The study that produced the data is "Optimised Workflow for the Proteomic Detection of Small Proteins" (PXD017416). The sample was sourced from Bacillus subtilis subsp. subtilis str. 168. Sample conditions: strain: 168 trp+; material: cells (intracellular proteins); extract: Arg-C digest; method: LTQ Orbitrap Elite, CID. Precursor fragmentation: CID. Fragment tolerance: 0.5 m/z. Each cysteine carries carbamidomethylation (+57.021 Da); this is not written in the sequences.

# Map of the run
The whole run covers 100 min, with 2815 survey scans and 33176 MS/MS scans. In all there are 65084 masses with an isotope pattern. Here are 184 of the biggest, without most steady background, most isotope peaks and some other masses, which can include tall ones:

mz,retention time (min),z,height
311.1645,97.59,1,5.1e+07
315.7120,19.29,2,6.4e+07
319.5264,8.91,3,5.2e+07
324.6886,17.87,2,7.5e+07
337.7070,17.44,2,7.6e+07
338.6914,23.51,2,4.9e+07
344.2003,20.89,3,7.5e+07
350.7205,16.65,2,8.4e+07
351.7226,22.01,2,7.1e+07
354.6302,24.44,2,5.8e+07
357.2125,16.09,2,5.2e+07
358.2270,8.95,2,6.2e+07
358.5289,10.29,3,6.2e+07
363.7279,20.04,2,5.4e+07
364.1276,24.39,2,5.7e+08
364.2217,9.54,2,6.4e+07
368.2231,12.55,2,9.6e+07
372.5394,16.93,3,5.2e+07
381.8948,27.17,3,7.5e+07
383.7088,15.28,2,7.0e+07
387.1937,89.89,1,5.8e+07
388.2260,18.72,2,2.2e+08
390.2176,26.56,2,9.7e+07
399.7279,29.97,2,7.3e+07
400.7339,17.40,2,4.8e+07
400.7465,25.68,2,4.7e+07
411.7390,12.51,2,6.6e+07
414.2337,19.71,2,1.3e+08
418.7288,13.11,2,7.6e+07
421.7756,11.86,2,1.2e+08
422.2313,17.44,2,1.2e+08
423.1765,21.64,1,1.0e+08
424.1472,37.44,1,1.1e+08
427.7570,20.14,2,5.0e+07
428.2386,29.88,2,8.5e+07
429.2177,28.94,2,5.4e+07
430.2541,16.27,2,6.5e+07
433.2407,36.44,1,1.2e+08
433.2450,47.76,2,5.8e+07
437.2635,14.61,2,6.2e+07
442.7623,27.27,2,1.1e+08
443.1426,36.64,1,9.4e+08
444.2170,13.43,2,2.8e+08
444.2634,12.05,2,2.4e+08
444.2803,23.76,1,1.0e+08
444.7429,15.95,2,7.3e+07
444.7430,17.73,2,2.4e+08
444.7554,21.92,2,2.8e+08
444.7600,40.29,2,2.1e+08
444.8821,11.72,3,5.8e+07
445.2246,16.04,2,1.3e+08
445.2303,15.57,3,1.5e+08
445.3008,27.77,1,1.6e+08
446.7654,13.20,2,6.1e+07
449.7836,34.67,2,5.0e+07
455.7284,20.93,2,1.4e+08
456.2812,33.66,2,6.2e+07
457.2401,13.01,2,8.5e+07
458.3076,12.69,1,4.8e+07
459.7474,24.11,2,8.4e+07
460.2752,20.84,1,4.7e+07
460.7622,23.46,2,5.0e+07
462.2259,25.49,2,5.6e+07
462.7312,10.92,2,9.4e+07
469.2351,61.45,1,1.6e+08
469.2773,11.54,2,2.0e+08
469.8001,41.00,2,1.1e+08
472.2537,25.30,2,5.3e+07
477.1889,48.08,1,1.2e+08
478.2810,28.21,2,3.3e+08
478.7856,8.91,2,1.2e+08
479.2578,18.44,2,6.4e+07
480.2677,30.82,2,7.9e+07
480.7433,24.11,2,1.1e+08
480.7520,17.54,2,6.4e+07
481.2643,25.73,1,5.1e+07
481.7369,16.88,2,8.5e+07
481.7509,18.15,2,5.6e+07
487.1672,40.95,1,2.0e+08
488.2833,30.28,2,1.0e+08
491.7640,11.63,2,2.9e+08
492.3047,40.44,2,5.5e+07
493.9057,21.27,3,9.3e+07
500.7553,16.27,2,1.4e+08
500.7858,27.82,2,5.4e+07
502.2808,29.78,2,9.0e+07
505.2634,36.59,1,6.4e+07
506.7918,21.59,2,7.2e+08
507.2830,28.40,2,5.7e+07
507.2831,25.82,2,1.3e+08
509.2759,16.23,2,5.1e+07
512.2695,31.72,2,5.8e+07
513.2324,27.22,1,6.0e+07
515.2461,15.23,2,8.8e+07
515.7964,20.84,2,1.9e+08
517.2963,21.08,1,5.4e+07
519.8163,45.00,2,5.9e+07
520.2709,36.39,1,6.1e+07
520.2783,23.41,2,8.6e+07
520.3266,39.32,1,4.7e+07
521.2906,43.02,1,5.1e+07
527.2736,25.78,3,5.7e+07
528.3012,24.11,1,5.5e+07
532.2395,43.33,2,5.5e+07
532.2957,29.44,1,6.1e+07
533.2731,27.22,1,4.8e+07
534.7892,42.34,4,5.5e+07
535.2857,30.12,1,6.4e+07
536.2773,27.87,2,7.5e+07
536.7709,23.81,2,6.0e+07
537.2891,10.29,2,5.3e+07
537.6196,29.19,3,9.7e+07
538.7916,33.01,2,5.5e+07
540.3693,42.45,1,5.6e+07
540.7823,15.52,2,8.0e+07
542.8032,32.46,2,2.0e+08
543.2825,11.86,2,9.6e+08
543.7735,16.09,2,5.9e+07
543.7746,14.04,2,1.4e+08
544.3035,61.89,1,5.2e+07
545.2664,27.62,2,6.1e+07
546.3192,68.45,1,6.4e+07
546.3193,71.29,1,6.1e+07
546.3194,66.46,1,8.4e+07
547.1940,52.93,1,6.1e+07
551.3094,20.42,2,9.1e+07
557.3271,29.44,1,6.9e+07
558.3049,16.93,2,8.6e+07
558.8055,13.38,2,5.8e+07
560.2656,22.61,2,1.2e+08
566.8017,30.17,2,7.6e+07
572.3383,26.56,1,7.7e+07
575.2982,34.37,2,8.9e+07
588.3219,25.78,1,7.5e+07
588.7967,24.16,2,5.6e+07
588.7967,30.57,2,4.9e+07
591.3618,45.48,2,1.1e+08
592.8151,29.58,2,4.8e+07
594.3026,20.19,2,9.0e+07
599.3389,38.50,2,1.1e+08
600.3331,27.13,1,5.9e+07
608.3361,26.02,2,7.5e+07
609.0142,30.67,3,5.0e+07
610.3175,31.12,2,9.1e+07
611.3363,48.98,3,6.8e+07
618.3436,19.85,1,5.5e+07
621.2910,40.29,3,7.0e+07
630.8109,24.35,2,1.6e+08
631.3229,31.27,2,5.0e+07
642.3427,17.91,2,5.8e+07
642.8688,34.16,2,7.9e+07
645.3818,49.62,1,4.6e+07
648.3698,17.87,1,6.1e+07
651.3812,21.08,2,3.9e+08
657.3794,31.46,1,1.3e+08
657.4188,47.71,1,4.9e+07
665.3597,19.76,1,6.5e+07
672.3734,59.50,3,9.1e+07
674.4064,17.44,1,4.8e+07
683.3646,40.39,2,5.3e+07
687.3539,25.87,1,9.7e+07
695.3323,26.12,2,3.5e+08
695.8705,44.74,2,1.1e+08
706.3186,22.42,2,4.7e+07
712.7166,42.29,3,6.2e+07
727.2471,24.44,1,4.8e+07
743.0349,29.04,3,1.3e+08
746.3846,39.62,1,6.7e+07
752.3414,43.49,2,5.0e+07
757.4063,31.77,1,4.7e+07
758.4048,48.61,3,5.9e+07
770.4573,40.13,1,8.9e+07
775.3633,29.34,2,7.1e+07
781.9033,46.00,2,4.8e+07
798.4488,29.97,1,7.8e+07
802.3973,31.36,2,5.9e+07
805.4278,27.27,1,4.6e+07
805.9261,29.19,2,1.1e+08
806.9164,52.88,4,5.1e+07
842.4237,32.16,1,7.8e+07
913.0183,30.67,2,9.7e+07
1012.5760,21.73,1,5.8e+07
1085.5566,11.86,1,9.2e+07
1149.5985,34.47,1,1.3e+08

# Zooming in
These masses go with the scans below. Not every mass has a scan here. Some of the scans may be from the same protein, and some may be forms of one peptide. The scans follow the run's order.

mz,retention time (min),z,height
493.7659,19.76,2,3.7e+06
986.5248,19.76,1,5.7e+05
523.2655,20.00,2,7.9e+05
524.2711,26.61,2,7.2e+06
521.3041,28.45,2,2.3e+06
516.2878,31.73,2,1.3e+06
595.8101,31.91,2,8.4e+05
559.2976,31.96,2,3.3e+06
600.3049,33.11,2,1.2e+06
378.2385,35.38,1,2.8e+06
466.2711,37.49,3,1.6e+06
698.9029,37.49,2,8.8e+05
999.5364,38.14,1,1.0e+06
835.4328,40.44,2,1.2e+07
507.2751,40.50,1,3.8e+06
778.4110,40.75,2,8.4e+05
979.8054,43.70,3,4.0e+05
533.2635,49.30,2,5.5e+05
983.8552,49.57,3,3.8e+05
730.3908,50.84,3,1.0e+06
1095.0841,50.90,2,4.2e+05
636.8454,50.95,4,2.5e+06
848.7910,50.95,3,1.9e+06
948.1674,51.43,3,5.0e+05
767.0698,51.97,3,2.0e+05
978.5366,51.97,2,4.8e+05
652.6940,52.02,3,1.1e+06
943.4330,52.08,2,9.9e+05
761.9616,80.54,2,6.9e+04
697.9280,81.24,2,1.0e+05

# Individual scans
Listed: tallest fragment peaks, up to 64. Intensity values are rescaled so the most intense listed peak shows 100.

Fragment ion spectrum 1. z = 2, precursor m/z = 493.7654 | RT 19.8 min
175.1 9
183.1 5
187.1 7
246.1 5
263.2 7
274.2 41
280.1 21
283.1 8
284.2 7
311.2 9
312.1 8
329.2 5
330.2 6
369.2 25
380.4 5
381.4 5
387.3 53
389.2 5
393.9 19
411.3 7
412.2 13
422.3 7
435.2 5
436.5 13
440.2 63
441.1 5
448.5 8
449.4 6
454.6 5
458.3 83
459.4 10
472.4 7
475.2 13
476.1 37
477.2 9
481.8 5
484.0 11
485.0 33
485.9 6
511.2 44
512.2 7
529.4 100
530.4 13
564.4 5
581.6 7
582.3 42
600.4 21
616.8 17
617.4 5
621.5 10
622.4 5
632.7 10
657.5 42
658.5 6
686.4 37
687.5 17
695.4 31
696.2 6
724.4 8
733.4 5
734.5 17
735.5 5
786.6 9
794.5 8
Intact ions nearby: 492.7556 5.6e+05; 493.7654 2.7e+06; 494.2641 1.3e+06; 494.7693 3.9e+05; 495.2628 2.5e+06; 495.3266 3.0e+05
Fragment annotation: 175.1 is y(1) +R, 274.2 is y(2) +V, 529.4 is y(5) +AAI, 657.5 is y(7) +GA, 786.6 is y(8) +E, 393.9 is y(8) 2+, 330.2 is b(3) +EAE, 183.1 is b(2)-H2O, 511.2 is b(6)-H2O, 582.3 is b(7)-H2O, 695.4 is b(8)-H2O, 794.5 is b(9)-H2O, 369.2 is b(4)-H2O or y(3)-H2O, 387.3 is y(3) or b(4), 440.2 is b(5)-H2O or y(4)-H2O, 458.3 is y(4) or b(5), 600.4 is y(6) or b(7), 485.0 is p-H2O 2+, 512.2 is b(6)-H2O isotope, 530.4 is y(5) isotope, 658.5 is y(7) isotope, 696.2 is b(8)-H2O isotope
Top hit: EAEGAAAIVR
Reliability: almost certain, 99%
From: Threonine synthase (thrC, P04990)

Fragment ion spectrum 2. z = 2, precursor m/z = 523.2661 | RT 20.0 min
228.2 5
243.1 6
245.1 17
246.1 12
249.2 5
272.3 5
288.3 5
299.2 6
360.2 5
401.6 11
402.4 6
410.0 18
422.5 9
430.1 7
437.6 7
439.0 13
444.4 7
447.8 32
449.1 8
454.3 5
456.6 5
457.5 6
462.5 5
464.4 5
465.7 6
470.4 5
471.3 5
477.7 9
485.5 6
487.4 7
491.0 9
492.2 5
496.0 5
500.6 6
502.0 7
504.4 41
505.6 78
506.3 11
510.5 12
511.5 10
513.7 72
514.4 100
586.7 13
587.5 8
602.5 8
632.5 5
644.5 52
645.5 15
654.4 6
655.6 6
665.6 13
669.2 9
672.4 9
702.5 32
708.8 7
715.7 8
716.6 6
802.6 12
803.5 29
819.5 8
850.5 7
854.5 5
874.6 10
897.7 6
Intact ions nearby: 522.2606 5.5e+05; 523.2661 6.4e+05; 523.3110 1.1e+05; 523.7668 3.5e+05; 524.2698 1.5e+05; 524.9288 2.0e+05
Fragment annotation: 288.3 is y(2) +IR, 702.5 is y(6), 803.5 is y(7) +T, 874.6 is y(8) +A, 854.5 is b(9)-NH3, 645.5 is y(5) or b(7), 514.4 is p-H2O 2+
Top hit: GNATGDELIR
Reliability: almost certain, 98%
From: Beta-lactamase (penP, P39824)

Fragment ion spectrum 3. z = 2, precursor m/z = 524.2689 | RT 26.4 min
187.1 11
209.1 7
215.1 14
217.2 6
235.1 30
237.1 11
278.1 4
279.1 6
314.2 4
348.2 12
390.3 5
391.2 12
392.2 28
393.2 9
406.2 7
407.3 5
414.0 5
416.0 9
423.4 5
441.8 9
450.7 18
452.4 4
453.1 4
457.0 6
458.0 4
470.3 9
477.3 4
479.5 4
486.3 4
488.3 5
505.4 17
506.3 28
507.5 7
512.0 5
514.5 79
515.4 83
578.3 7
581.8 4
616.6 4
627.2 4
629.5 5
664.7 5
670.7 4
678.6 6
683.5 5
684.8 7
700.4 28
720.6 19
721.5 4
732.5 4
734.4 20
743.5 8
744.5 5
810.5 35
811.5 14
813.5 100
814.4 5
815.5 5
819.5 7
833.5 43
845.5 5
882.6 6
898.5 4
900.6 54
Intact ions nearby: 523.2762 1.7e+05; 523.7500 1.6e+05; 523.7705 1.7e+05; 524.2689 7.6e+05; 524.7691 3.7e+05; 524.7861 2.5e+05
Fragment annotation: 235.1 is y(2) +SE, 348.2 is y(3) +L, 477.3 is y(4) +E, 578.3 is y(5) +T, 734.4 is y(6) +R, 833.5 is y(7) +V, 215.1 is b(2) +DV, 314.2 is b(3) +V, 470.3 is b(4) +R, 700.4 is b(6) +TE, 813.5 is b(7) +L, 900.6 is b(8) +S, 217.2 is y(2)-H2O, 187.1 is a(2), 515.4 is p-H2O 2+, 814.4 is b(7) isotope
Top hit: DVVRTELSE
Reliability: almost certain, 99%
From: Putative monooxygenase YcnE (ycnE, P94425)

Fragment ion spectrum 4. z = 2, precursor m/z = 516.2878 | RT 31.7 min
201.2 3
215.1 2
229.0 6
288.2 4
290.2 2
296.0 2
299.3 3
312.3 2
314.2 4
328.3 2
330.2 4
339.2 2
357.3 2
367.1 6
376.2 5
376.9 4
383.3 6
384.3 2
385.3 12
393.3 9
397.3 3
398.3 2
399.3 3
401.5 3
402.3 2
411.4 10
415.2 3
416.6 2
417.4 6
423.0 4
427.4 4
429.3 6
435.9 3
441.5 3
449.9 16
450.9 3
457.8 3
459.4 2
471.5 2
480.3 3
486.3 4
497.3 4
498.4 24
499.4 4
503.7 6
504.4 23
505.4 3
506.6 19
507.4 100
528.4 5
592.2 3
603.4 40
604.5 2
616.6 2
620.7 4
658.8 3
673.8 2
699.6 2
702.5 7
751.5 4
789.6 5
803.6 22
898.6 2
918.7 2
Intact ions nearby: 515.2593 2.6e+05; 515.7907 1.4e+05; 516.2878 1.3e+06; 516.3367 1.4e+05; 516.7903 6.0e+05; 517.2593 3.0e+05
Fragment annotation: 288.2 is y(2) +LR, 417.4 is y(3) +E, 504.4 is y(4) +S, 603.4 is y(5) +V, 702.5 is y(6) +V, 803.6 is y(7) +T, 330.2 is b(3) +IDT, 429.3 is b(4) +V, 528.4 is b(5) +V, 399.3 is y(3)-H2O, 486.3 is y(4)-H2O, 393.3 is y(7)-H2O 2+, 312.3 is b(3)-H2O, 411.4 is b(4)-H2O, 201.2 is a(2), 507.4 is p-H2O 2+, 505.4 is y(4) isotope, 604.5 is y(5) isotope
Top hit: IDTVVSELR
Reliability: almost certain, 99%
From: 3-phosphoshikimate 1-carboxyvinyltransferase (aroA, P20691)

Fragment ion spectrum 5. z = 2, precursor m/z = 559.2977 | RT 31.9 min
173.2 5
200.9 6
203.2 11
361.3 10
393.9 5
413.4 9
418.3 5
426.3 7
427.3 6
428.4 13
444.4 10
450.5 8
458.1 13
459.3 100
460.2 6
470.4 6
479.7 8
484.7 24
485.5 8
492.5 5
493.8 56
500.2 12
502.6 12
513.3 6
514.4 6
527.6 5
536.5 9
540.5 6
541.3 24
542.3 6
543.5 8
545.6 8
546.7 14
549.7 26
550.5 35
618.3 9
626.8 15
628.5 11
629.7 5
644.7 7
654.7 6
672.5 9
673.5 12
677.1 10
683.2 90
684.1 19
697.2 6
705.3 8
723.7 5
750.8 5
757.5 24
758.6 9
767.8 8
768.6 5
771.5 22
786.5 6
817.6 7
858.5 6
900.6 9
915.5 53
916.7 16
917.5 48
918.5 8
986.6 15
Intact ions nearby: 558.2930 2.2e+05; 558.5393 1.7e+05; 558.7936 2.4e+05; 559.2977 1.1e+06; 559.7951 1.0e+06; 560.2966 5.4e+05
Fragment annotation: 203.2 is y(2) +AL, 413.4 is y(4) +PI, 628.5 is y(6) +KS, 757.5 is y(7) +E, 917.5 is y(8) +C, 459.3 is y(8) 2+, 361.3 is b(3) +SIC, 618.3 is b(5) +EK, 705.3 is b(6) +S, 915.5 is b(8) +PI, 986.6 is b(9) +A, 493.8 is b(9) 2+, 173.2 is a(2), 550.5 is p-H2O 2+, 629.7 is y(6) isotope, 758.6 is y(7) isotope, 916.7 is b(8) isotope, 918.5 is y(8) isotope
Top hit: SICEKSPIAL
Reliability: almost certain, 99%
From: Threonine synthase (thrC, P04990)

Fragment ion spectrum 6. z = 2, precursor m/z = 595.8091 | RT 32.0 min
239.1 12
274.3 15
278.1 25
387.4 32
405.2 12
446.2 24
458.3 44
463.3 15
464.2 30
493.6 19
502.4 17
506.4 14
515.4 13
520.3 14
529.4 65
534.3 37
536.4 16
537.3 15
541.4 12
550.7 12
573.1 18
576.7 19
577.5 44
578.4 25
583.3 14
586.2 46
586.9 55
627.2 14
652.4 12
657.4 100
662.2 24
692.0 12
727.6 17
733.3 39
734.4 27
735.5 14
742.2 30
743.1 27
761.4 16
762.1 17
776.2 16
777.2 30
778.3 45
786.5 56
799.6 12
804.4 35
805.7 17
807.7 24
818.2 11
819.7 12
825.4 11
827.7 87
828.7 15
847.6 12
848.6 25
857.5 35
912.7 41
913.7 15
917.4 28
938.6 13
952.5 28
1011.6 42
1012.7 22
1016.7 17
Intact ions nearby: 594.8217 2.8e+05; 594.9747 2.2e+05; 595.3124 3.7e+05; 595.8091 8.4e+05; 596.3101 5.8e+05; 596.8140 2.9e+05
Relative to scan 1, the neutral mass is about 204.09 Da heavier. Shared peaks include scan 1's y(2), y(5), y(7) and y(8). Moved by the same mass: that scan's b(3) to 534.3 (b(5) here).
Fragment annotation: 274.3 is y(2) +VR, 387.4 is y(3) +I, 458.3 is y(4) +A, 529.4 is y(5) +A, 657.4 is y(7) +GA, 786.5 is y(8) +E, 857.5 is y(9) +A, 405.2 is b(4), 534.3 is b(5) +E, 733.3 is b(8) +GAA, 804.4 is b(9) +A, 917.4 is b(10) +I, 1016.7 is b(11) +V, 586.9 is p-H2O 2+
Top hit: GFEAEGAAAIVR
Reliability: almost certain, 99%
From: Threonine synthase (thrC, P04990)

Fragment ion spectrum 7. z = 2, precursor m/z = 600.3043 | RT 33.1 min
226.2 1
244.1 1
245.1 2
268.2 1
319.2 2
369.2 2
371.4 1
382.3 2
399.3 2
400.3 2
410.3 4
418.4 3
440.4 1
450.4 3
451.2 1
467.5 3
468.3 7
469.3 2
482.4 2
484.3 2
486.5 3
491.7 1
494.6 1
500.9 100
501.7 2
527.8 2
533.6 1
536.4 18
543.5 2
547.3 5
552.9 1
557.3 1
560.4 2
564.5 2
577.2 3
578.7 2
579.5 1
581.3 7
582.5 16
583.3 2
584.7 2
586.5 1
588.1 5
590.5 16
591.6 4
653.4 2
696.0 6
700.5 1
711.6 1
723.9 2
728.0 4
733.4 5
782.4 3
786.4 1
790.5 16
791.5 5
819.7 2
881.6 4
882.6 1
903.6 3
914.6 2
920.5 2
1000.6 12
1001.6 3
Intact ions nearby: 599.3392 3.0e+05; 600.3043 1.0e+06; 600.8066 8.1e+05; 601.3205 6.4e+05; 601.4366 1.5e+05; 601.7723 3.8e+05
Fragment annotation: 418.4 is y(4), 547.3 is y(5) +E, 733.4 is y(6) +W, 790.5 is y(7) +G, 903.6 is y(8) +I, 1000.6 is y(9) +P, 500.9 is y(9) 2+, 536.4 is y(10) 2+ +A, 410.3 is b(5), 467.5 is b(6) +G, 653.4 is b(7) +W, 782.4 is b(8) +E, 881.6 is b(9) +V, 920.5 is b(10)-H2O, 382.3 is a(5), 791.5 is y(7) isotope, 882.6 is b(9) isotope, 1001.6 is y(9) isotope
Top hit: AGAPIGWEVGDK
Reliability: almost certain, 99%
From: Beta-lactamase (penP, P39824)

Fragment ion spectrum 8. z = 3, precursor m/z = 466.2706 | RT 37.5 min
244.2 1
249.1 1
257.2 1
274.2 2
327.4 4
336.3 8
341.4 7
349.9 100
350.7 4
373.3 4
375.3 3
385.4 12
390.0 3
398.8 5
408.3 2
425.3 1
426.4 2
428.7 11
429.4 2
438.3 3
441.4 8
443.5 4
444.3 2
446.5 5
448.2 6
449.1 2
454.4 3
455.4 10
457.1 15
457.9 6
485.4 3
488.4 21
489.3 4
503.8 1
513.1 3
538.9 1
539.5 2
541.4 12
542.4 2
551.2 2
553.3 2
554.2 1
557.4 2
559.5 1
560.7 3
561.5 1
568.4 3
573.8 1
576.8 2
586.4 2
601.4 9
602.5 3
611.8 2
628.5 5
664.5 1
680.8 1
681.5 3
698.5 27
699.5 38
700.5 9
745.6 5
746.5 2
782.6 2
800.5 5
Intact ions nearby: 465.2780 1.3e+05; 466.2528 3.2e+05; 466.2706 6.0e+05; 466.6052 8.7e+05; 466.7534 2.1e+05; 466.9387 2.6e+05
Fragment annotation: 274.2 is y(2) +VR, 373.3 is y(3) +V, 488.4 is y(4) +D, 601.4 is y(5) +L, 698.5 is y(6) +P, 349.9 is y(6) 2+, 385.4 is y(7) 2+ +A, 428.7 is y(8) 2+ +S, 485.4 is y(9) 2+ +L, 541.4 is b(5), 628.5 is b(6) +S, 699.5 is b(7) +A, 398.8 is b(8) 2+ +P, 455.4 is b(9) 2+ +L, 513.1 is b(10) 2+ +D, 489.3 is y(4) isotope, 542.4 is b(5) isotope, 602.5 is y(5) isotope, 700.5 is b(7) isotope
Top hit: GKELLSAPLDVVR
Reliability: highly likely, 90%
From: Putative monooxygenase YcnE (ycnE, P94425)

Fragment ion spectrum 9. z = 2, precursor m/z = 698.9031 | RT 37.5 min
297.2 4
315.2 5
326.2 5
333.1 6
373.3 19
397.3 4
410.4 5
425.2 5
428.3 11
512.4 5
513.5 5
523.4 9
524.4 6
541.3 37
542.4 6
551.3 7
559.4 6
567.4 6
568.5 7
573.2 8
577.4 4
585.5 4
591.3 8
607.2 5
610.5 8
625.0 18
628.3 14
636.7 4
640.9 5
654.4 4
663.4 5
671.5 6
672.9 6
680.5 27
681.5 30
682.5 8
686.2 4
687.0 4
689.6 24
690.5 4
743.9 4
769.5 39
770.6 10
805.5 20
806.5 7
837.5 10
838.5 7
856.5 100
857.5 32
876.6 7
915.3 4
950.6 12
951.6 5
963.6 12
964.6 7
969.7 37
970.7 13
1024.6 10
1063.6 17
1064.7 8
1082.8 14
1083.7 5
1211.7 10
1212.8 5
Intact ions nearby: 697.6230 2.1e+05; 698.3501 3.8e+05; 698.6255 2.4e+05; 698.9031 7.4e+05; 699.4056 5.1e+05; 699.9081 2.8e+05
The same neutral mass as scan 8, at another charge and at about the same time. Recurring here: that scan's b(5), b(6) and y(3).
Fragment annotation: 373.3 is y(3) +VVR, 769.5 is y(7), 856.5 is y(8) +S, 969.7 is y(9) +L, 1082.8 is y(10) +L, 1211.7 is y(11) +E, 315.2 is b(3) +GKE, 428.3 is b(4) +L, 541.3 is b(5) +L, 628.3 is b(6) +S, 1024.6 is b(10), 680.5 is y(6)-H2O, 297.2 is b(3)-H2O, 410.4 is b(4)-H2O, 523.4 is b(5)-H2O, 610.5 is b(6)-H2O, 671.5 is a(7), 681.5 is b(7)-H2O or y(6)-NH3, 542.4 is b(5) isotope, 770.6 is y(7) isotope, 857.5 is y(8) isotope, 970.7 is y(9) isotope, 1083.7 is y(10) isotope, 1212.8 is y(11) isotope
Top hit: GKELLSAPLDVVR
Reliability: highly likely, 90%
From: Putative monooxygenase YcnE (ycnE, P94425)

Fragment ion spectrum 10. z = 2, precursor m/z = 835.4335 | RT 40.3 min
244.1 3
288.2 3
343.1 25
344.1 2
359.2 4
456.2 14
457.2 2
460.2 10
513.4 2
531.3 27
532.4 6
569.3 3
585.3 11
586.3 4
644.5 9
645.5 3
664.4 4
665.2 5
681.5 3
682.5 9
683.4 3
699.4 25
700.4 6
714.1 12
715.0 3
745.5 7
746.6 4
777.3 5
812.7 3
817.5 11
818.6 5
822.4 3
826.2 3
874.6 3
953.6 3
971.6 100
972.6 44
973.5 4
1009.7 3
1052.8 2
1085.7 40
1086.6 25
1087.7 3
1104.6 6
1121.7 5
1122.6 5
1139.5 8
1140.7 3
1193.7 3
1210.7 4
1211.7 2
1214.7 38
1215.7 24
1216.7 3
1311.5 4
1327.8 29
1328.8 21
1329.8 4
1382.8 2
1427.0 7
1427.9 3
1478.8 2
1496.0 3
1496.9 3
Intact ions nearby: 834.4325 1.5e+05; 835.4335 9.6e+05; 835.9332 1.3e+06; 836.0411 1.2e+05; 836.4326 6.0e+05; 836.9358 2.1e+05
Fragment annotation: 288.2 is y(2) +IR, 359.2 is y(3) +A, 460.2 is y(4) +T, 531.3 is y(5) +A, 644.5 is y(6) +I, 745.5 is y(7) +T, 874.6 is y(8) +E, 971.6 is y(9) +P, 1085.7 is y(10) +N, 1214.7 is y(11) +E, 1327.8 is y(12) +I, 664.4 is y(12) 2+, 1427.0 is y(13) +V, 714.1 is y(13) 2+, 244.1 is b(2) +NE, 343.1 is b(3) +V, 456.2 is b(4) +I, 585.3 is b(5) +E, 699.4 is b(6) +N, 1139.5 is b(10), 1210.7 is b(11) +A, 1311.5 is b(12) +T, 1382.8 is b(13) +A, 513.4 is y(5)-H2O, 953.6 is y(9)-H2O, 681.5 is b(6)-H2O, 682.5 is b(6)-NH3, 1121.7 is b(10)-H2O, 1193.7 is b(11)-NH3, 1478.8 is b(14)-NH3, 457.2 is b(4) isotope, 532.4 is y(5) isotope, 586.3 is b(5) isotope, 645.5 is y(6) isotope, 683.4 is b(6)-NH3 isotope, 700.4 is b(6) isotope, 746.6 is y(7) isotope, 972.6 is y(9) isotope, 1086.6 is y(10) isotope, 1140.7 is b(10) isotope, 1211.7 is b(11) isotope, 1215.7 is y(11) isotope, 1328.8 is y(12) isotope, 1427.9 is y(13) isotope
Top hit: NEVIENPETIATAIR
Reliability: almost certain, 99%
From: Threonine synthase (thrC, P04990)

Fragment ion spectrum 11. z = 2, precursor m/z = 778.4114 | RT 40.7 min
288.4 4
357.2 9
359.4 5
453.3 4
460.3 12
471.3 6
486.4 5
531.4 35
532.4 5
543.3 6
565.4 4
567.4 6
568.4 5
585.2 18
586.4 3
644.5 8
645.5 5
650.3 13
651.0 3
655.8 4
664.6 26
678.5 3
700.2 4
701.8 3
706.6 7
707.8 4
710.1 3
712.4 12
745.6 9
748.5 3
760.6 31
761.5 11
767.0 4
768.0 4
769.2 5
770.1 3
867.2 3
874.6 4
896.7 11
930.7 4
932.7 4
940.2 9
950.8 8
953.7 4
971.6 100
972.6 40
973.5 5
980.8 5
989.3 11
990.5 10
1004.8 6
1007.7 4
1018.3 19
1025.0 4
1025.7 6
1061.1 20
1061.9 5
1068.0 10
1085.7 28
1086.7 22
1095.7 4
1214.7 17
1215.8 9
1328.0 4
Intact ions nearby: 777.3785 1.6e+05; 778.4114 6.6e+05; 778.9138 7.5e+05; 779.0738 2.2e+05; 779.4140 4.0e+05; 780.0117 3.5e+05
Compared with scan 10, the neutral mass is about 114.04 Da lighter. Shared peaks include that scan's y(5), y(6), y(7), y(8), y(9), y(10), y(11) and y(12) 2+. Moved by the same mass: scan 10's b(5) to 471.3 (b(4) here), b(6) to 585.2 (b(5) here), b(10) to 1025.7 (b(9) here).
Fragment annotation: 288.4 is y(2) +IR, 359.4 is y(3) +A, 460.3 is y(4) +T, 531.4 is y(5) +A, 644.5 is y(6) +I, 745.6 is y(7) +T, 874.6 is y(8) +E, 971.6 is y(9) +P, 486.4 is y(9) 2+, 1085.7 is y(10) +N, 1214.7 is y(11) +E, 664.6 is y(12) 2+ +I, 471.3 is b(4), 585.2 is b(5) +N, 1025.7 is b(9), 953.7 is y(9)-H2O, 453.3 is b(4)-H2O, 567.4 is b(5)-H2O, 1007.7 is b(9)-H2O, 532.4 is y(5) isotope, 972.6 is y(9) isotope, 1086.7 is y(10) isotope, 1215.8 is y(11) isotope
Top hit: EVIENPETIATAIR
Reliability: almost certain, 99%
From: Threonine synthase (thrC, P04990)

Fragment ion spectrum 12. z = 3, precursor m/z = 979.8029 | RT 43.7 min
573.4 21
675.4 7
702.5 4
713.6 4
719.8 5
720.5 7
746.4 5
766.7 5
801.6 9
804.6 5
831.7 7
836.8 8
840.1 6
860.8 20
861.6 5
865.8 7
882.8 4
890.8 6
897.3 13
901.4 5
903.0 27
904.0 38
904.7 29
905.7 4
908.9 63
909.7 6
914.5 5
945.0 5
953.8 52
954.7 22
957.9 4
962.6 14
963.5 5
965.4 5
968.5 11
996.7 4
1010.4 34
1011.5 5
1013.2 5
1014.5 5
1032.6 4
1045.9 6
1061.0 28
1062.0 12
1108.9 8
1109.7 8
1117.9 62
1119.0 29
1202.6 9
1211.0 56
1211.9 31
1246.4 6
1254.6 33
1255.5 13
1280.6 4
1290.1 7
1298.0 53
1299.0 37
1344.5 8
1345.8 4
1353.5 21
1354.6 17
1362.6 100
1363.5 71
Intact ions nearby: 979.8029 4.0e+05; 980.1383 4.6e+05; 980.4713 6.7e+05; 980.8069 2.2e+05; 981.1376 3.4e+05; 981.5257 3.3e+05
Fragment annotation: no assignments
Top hit: no reliable match

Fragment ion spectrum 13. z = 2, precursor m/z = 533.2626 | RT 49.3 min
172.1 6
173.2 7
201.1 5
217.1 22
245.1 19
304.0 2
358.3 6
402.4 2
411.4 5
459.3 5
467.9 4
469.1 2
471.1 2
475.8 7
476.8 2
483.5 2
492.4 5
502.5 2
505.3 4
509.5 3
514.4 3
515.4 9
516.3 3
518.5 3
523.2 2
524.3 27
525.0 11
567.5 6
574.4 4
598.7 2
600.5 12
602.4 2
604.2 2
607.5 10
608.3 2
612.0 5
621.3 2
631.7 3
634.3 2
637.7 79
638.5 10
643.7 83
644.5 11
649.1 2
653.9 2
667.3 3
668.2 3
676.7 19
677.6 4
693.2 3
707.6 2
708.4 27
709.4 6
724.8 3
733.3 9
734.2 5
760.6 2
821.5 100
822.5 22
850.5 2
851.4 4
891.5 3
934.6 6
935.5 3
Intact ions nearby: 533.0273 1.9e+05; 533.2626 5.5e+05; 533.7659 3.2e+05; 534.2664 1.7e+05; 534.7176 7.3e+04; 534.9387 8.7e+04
Fragment annotation: 492.4 is y(3) +WMR, 607.5 is y(4) +D, 708.4 is y(5) +T, 821.5 is y(6) +L, 411.4 is y(6) 2+, 934.6 is y(7) +I, 467.9 is y(7) 2+, 245.1 is b(2) +MI, 358.3 is b(3) +L, 459.3 is b(4) +T, 574.4 is b(5) +D, 891.5 is b(7) +WM, 217.1 is a(2), 524.3 is p-H2O 2+, 608.3 is y(4) isotope, 709.4 is y(5) isotope, 822.5 is y(6) isotope, 935.5 is y(7) isotope
Top hit: MILTDWMR
Reliability: almost certain, 99%
From: Beta-lactamase (penP, P39824)

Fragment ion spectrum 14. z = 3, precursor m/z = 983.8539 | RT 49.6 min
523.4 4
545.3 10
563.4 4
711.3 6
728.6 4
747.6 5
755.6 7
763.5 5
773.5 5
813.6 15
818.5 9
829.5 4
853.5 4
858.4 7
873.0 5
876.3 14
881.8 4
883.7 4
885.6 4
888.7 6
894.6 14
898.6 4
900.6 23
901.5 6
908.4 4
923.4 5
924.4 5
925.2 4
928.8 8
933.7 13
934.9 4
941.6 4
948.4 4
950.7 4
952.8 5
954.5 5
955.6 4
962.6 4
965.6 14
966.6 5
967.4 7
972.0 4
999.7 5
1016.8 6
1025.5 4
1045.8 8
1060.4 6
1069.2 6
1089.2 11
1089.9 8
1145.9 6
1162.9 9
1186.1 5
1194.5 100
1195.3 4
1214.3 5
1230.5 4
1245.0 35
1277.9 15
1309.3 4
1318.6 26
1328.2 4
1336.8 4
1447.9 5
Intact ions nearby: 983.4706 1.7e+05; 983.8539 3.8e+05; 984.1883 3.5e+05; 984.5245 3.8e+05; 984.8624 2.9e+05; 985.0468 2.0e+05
Fragment annotation: 813.6 is y(8), 900.6 is y(9) +S, 999.7 is y(10) +V, 1162.9 is y(11) +Y, 1277.9 is y(12) +D, 1447.9 is y(14) +GI, 888.7 is y(17) 2+ +SLK, 952.8 is y(19) 2+ +GA, 1045.8 is y(21) 2+ +VS, 1089.2 is y(22) 2+ +S, 1194.5 is y(24) 2+ +PL, 1245.0 is y(25) 2+ +T, 1318.6 is y(26) 2+ +F, 563.4 is b(6), 773.5 is b(8) +PL, 894.6 is b(19) 2+, 1069.2 is b(22) 2+ +YVS, 545.3 is b(6)-H2O, 901.5 is y(9) isotope
Top hit: AGGEFTPLSVSGASLKGIDYVSPVASAQIK
Reliability: almost certain, 99%
From: 3-phosphoshikimate 1-carboxyvinyltransferase (aroA, P20691)

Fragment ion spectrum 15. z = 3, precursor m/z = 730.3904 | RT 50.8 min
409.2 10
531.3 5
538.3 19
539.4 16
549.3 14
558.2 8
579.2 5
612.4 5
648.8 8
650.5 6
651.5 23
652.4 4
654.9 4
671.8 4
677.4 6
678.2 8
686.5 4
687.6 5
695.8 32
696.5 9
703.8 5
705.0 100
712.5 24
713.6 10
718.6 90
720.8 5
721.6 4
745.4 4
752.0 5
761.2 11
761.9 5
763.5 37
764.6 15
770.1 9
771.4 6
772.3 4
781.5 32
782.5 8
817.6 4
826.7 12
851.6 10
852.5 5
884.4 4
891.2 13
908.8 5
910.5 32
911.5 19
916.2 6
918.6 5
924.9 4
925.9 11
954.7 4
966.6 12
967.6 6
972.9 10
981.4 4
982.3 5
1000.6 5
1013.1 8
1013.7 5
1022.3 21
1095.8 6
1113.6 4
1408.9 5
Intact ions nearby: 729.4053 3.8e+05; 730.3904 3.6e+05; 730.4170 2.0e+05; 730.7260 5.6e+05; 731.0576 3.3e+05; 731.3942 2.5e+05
Fragment annotation: 409.2 is y(3) +YVK, 538.3 is y(4) +E, 651.5 is y(5) +L, 851.6 is y(7) +SI, 966.6 is y(8) +D, 1095.8 is y(9) +E, 705.0 is y(12) 2+ +PTD, 781.5 is b(7), 612.4 is b(11) 2+, 770.1 is b(14) 2+ +DSI, 826.7 is b(15) 2+ +L, 891.2 is b(16) 2+ +E, 972.9 is b(17) 2+ +Y, 1022.3 is b(18) 2+ +V, 549.3 is b(5)-H2O, 650.5 is b(6)-H2O, 763.5 is b(7)-H2O, 652.4 is y(5) isotope, 782.5 is b(7) isotope, 852.5 is y(7) isotope, 967.6 is y(8) isotope
Top hit: EIKPVTLPTDEDSILEYVK
Reliability: almost certain, 99%
From: Threonine synthase (thrC, P04990)

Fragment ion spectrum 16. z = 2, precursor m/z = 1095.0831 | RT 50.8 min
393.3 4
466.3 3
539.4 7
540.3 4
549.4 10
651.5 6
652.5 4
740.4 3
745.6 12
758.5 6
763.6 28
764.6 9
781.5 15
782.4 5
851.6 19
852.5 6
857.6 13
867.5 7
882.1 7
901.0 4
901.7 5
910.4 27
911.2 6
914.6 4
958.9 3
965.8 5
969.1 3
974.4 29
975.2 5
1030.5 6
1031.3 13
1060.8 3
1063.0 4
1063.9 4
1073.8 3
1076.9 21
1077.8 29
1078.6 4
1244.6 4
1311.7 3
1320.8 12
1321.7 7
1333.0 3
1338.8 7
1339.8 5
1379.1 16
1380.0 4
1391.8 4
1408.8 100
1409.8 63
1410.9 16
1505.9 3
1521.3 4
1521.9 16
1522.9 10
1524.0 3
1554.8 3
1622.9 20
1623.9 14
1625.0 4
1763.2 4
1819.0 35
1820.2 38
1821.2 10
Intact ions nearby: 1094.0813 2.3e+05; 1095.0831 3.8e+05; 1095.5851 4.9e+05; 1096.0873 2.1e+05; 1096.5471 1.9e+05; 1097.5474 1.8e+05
Fragment annotation: 851.6 is y(7), 1311.7 is y(11), 1408.8 is y(12) +P, 1521.9 is y(13) +L, 1622.9 is y(14) +T, 1819.0 is y(16) +PV, 910.4 is y(16) 2+, 974.4 is y(17) 2+ +K, 781.5 is b(7), 1338.8 is b(12), 1391.8 is y(12)-NH3, 901.0 is y(16)-H2O 2+, 549.4 is b(5)-H2O, 763.6 is b(7)-H2O, 1320.8 is b(12)-H2O, 1763.2 is b(16)-H2O, 764.6 is y(6) or b(7)-NH3, 782.4 is b(7) isotope, 852.5 is y(7) isotope, 1339.8 is b(12) isotope, 1409.8 is y(12) isotope, 1522.9 is y(13) isotope, 1623.9 is y(14) isotope, 1820.2 is y(16) isotope
Top hit: EIKPVTLPTDEDSILEYVK
Reliability: almost certain, 99%
From: Threonine synthase (thrC, P04990)

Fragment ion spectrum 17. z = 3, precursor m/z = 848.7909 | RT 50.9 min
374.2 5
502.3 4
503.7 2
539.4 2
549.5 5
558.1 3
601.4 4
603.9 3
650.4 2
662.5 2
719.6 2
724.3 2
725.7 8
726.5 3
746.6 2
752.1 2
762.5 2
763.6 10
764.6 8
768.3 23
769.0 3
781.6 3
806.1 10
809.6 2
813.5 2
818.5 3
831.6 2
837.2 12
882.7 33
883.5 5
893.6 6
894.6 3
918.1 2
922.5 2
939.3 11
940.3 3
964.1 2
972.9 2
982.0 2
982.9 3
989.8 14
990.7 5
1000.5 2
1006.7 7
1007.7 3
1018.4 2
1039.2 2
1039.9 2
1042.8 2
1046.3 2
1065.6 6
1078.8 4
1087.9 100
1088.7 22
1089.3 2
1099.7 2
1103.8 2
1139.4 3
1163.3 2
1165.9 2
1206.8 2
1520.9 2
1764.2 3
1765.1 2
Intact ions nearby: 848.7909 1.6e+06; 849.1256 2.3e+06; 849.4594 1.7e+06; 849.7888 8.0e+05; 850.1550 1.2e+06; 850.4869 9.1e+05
Against scan 16, the neutral mass is about 355.20 Da heavier. Shared peaks include scan 16's b(7). Shifted by that mass, divided by the ion's charge: scan 16's y(7) to 1206.8 (y(11) here), y(16) 2+ to 1087.9 (y(20) 2+ here).
Fragment annotation: 374.2 is y(4), 502.3 is y(5) +K, 601.4 is y(6) +V, 893.6 is y(8) +EY, 1006.7 is y(9) +L, 1206.8 is y(11) +SI, 882.7 is y(16) 2+, 939.3 is y(17) 2+ +L, 989.8 is y(18) 2+ +T, 1087.9 is y(20) 2+ +PV, 768.3 is y(21) 3+ +K, 806.1 is y(22) 3+ +I, 781.6 is b(7), 1078.8 is y(20)-H2O 2+, 549.5 is b(5)-H2O, 763.6 is b(7)-H2O, 539.4 is a(5), 725.7 is y(20) 3+ or y(13) 2+, 894.6 is y(8) isotope, 1007.7 is y(9) isotope
Top hit: EIKPVTLPTDEDSILEYVKGAAR
Reliability: almost certain, 99%
From: Threonine synthase (thrC, P04990)

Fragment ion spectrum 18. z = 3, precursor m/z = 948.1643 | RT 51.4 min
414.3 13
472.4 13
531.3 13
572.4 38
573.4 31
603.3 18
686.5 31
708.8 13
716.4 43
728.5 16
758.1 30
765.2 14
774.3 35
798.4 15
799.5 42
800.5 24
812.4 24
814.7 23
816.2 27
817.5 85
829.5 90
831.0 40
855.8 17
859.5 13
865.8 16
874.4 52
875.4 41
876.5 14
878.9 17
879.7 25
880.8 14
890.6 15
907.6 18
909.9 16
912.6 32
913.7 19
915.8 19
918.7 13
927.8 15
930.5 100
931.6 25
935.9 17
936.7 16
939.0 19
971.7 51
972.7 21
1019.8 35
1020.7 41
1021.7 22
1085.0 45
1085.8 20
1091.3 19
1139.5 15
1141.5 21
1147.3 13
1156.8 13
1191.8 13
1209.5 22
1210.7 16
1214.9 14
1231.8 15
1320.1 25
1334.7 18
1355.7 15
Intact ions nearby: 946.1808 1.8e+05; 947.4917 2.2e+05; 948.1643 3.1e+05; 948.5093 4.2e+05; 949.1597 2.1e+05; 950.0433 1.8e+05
Fragment annotation: 531.3 is y(5), 874.4 is y(8) +ETI, 971.7 is y(9) +P, 1214.9 is y(11) +EN, 1019.8 is y(18) 2+, 708.8 is b(14) 2+, 758.1 is b(15) 2+ +V, 814.7 is b(16) 2+ +I, 878.9 is b(17) 2+ +E, 935.9 is b(18) 2+ +N, 1191.8 is b(23) 2+, 728.5 is y(7)-NH3, 972.7 is y(9) isotope
Top hit: GFEAEGAAAIVRNEVIENPETIATAIR as its M+1 isotope
Reliability: about even, 45%
Alternatives: GFEAEGAAAIVRN[Deamidated]EVIENPETIATAIR, less likely, 30%; something else, less likely, 25%
The extra dalton could be deamidation or an isotope peak.
From: Threonine synthase (thrC, P04990), if the peptide is right

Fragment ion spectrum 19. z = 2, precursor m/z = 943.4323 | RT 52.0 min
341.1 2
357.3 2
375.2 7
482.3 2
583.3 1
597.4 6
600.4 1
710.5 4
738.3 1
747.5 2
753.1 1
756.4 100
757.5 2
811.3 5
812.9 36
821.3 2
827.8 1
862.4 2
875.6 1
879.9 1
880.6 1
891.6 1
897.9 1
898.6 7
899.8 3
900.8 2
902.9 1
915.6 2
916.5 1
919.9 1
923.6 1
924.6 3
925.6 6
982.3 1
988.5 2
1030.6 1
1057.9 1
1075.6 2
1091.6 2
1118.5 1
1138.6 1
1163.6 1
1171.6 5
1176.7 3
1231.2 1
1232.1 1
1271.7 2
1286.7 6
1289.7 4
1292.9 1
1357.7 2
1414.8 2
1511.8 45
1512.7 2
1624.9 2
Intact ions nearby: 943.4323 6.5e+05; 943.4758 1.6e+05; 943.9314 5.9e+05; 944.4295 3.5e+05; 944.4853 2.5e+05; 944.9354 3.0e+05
Fragment annotation: 482.3 is y(3) +CFR, 597.4 is y(4) +D, 710.5 is y(5) +I, 898.6 is y(7) +ST, 1171.6 is y(9) +CL, 1286.7 is y(10) +D, 1357.7 is y(11) +A, 1511.8 is y(13) +PG, 756.4 is y(13) 2+, 812.9 is y(14) 2+ +L, 375.2 is b(3) +NFL, 1075.6 is b(10), 1176.7 is b(11) +T, 1289.7 is b(12) +I, 747.5 is y(13)-H2O 2+, 357.3 is b(3)-H2O, 1271.7 is b(12)-H2O, 1512.7 is y(13) isotope
Top hit: NFLPGADCLSTIDCFR
Reliability: almost certain, 99%
From: 3-phosphoshikimate 1-carboxyvinyltransferase (aroA, P20691)

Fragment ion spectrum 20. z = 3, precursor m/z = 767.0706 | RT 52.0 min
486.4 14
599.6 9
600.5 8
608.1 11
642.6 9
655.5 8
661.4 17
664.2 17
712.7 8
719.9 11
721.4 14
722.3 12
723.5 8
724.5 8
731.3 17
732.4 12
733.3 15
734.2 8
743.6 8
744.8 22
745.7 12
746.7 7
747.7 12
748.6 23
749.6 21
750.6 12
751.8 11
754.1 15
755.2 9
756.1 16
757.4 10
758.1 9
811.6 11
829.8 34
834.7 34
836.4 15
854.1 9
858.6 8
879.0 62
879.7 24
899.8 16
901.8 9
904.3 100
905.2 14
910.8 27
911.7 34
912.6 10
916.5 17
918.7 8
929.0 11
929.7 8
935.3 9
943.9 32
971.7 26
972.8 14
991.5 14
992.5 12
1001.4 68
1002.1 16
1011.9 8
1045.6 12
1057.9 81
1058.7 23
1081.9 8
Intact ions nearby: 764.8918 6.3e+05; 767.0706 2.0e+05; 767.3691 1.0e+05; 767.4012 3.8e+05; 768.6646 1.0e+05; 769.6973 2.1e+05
Fragment annotation: 834.7 is y(7), 971.7 is y(8) +H, 664.2 is y(11) 2+ +EIL, 721.4 is y(12) 2+ +D, 829.8 is y(14) 2+ +TD, 879.0 is y(15) 2+ +V, 943.9 is y(16) 2+ +E, 1001.4 is y(17) 2+ +D, 1057.9 is y(18) 2+ +I, 743.6 is b(7), 858.6 is b(8) +D, 733.3 is b(13) 2+, 599.6 is y(10) 2+ or b(11)-H2O 2+, 972.8 is y(8) isotope
Top hit: GKIDEVTDDEILHAYQLIAR
Reliability: almost certain, 99%
From: Threonine synthase (thrC, P04990)

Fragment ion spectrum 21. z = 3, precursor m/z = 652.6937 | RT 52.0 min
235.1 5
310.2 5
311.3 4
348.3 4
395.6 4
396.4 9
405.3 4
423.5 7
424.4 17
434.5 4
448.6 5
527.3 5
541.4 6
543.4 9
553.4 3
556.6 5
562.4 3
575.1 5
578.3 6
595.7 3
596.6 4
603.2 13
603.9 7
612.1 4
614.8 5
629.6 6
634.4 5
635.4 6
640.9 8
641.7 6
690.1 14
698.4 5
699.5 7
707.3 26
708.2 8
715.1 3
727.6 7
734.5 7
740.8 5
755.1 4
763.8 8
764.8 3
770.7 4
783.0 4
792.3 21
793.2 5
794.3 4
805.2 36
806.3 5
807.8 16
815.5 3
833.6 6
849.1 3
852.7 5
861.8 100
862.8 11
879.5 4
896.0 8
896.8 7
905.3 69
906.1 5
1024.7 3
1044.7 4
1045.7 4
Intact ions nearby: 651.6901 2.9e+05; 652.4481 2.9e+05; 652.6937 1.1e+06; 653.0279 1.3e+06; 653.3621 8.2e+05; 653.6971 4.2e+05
Against scan 8, the neutral mass is about 559.27 Da heavier. The peaks in common include that scan's b(5) and b(7). Shifted by that mass, divided by the ion's charge: scan 8's y(2) to 833.6 (y(7) here), y(6) 2+ to 629.6 (y(11) 2+ here).
Fragment annotation: 235.1 is y(2) +SE, 348.3 is y(3) +L, 578.3 is y(5) +TE, 734.5 is y(6) +R, 833.6 is y(7) +V, 629.6 is y(11) 2+, 541.4 is b(5), 699.5 is b(7) +SA, 1024.7 is b(10) +PLD, 562.4 is b(11) 2+ +V, 612.1 is b(12) 2+ +V, 690.1 is b(13) 2+ +R, 805.2 is b(15) 2+ +TE, 861.8 is b(16) 2+ +L, 905.3 is b(17) 2+ +S, 815.5 is y(7)-H2O, 603.2 is b(12)-H2O 2+, 896.0 is b(17)-H2O 2+
Top hit: GKELLSAPLDVVRTELSE
Reliability: almost certain, 99%
From: Putative monooxygenase YcnE (ycnE, P94425)

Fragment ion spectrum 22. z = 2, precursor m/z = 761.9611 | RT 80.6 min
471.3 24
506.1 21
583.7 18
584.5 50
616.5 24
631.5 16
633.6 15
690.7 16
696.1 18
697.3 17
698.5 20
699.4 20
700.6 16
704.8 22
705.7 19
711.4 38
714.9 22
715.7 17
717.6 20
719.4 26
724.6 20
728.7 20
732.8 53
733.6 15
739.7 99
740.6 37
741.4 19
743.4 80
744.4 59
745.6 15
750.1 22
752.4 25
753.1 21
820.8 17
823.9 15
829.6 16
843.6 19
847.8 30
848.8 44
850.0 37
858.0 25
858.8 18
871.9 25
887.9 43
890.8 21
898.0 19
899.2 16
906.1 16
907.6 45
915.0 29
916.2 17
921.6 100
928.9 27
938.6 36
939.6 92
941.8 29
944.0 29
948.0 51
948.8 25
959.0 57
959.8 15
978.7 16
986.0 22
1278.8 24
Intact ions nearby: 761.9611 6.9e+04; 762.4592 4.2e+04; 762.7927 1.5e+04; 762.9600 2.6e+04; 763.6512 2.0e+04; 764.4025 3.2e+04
Fragment annotation: no assignments
Top hit: unidentified

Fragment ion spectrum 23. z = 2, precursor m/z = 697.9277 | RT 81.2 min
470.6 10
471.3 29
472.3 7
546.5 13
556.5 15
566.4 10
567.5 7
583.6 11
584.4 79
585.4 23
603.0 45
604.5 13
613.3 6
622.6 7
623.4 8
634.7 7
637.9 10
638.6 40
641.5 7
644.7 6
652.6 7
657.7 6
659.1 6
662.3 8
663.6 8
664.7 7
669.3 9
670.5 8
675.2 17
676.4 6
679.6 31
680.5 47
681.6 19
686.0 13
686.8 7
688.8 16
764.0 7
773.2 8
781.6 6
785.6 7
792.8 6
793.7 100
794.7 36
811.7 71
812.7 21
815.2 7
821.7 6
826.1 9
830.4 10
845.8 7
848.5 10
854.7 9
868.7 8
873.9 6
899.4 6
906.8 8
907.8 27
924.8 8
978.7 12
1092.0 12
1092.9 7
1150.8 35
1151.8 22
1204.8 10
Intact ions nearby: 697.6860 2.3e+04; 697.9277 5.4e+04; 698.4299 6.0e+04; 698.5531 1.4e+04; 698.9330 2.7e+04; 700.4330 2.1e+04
Fragment annotation: 811.7 is y(8), 924.8 is y(9) +I, 471.3 is b(4), 584.4 is b(5) +I, 681.6 is b(6) +P, 907.8 is b(8) +II, 978.7 is b(9) +A, 1204.8 is b(11) +LL, 583.6 is y(6)-H2O, 906.8 is y(9)-H2O, 566.4 is b(5)-H2O, 663.6 is b(6)-H2O, 556.5 is a(5), 472.3 is b(4) isotope, 585.4 is b(5) isotope, 812.7 is y(8) isotope
Top hit: LIDEIPIIALLAT
Reliability: almost certain, 99%
From: 3-phosphoshikimate 1-carboxyvinyltransferase (aroA, P20691)

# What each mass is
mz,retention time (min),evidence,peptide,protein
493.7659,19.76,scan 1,EAEGAAAIVR,thrC
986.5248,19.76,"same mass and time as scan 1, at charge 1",EAEGAAAIVR,thrC
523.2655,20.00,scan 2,GNATGDELIR,penP
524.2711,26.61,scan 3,DVVRTELSE,ycnE
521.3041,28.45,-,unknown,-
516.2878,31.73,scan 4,IDTVVSELR,aroA
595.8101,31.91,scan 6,GFEAEGAAAIVR,thrC
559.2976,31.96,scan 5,SICEKSPIAL,thrC
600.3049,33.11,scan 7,AGAPIGWEVGDK,penP
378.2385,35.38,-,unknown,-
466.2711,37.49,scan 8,GKELLSAPLDVVR,ycnE
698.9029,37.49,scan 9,GKELLSAPLDVVR,ycnE
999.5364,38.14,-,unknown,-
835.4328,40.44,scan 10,NEVIENPETIATAIR,thrC
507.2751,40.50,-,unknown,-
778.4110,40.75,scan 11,EVIENPETIATAIR,thrC
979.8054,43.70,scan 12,unknown,-
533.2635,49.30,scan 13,MILTDWMR,penP
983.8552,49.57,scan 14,AGGEFTPLSVSGASLKGIDYVSPVASAQIK,aroA
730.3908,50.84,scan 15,EIKPVTLPTDEDSILEYVK,thrC
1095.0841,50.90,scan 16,EIKPVTLPTDEDSILEYVK,thrC
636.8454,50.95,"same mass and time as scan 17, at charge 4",EIKPVTLPTDEDSILEYVKGAAR,thrC
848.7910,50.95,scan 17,EIKPVTLPTDEDSILEYVKGAAR,thrC
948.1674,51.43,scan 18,GFEAEGAAAIVRNEVIENPETIATAIR as its M+1 isotope (only a guess),"thrC, if the peptide is right"
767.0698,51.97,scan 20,GKIDEVTDDEILHAYQLIAR,thrC
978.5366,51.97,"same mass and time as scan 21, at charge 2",GKELLSAPLDVVRTELSE,ycnE
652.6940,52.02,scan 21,GKELLSAPLDVVRTELSE,ycnE
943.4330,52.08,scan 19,NFLPGADCLSTIDCFR,aroA
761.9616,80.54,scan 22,unknown,-
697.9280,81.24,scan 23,LIDEIPIIALLAT,aroA

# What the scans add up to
- Scans 1, 5, 6, 10, 11, 15, 16, 17 and 20: 8 peptides of Threonine synthase (thrC, P04990). These scans cover residues 141-150, 213-239, 258-277 and 329-351 of its 352 residues. Scan 18 may belong here too.
- Scans 2, 7 and 13: 3 peptides of Beta-lactamase (penP, P39824). These scans cover residues 222-251 of its 306 residues.
- Scans 3, 8, 9 and 21: 3 peptides of Putative monooxygenase YcnE (ycnE, P94425). These scans cover residues 78-95 of its 95 residues.
- Scans 4, 14, 19 and 23: 4 peptides of 3-phosphoshikimate 1-carboxyvinyltransferase (aroA, P20691). These scans cover residues 40-55, 139-168, 310-322 and 344-352 of its 428 residues.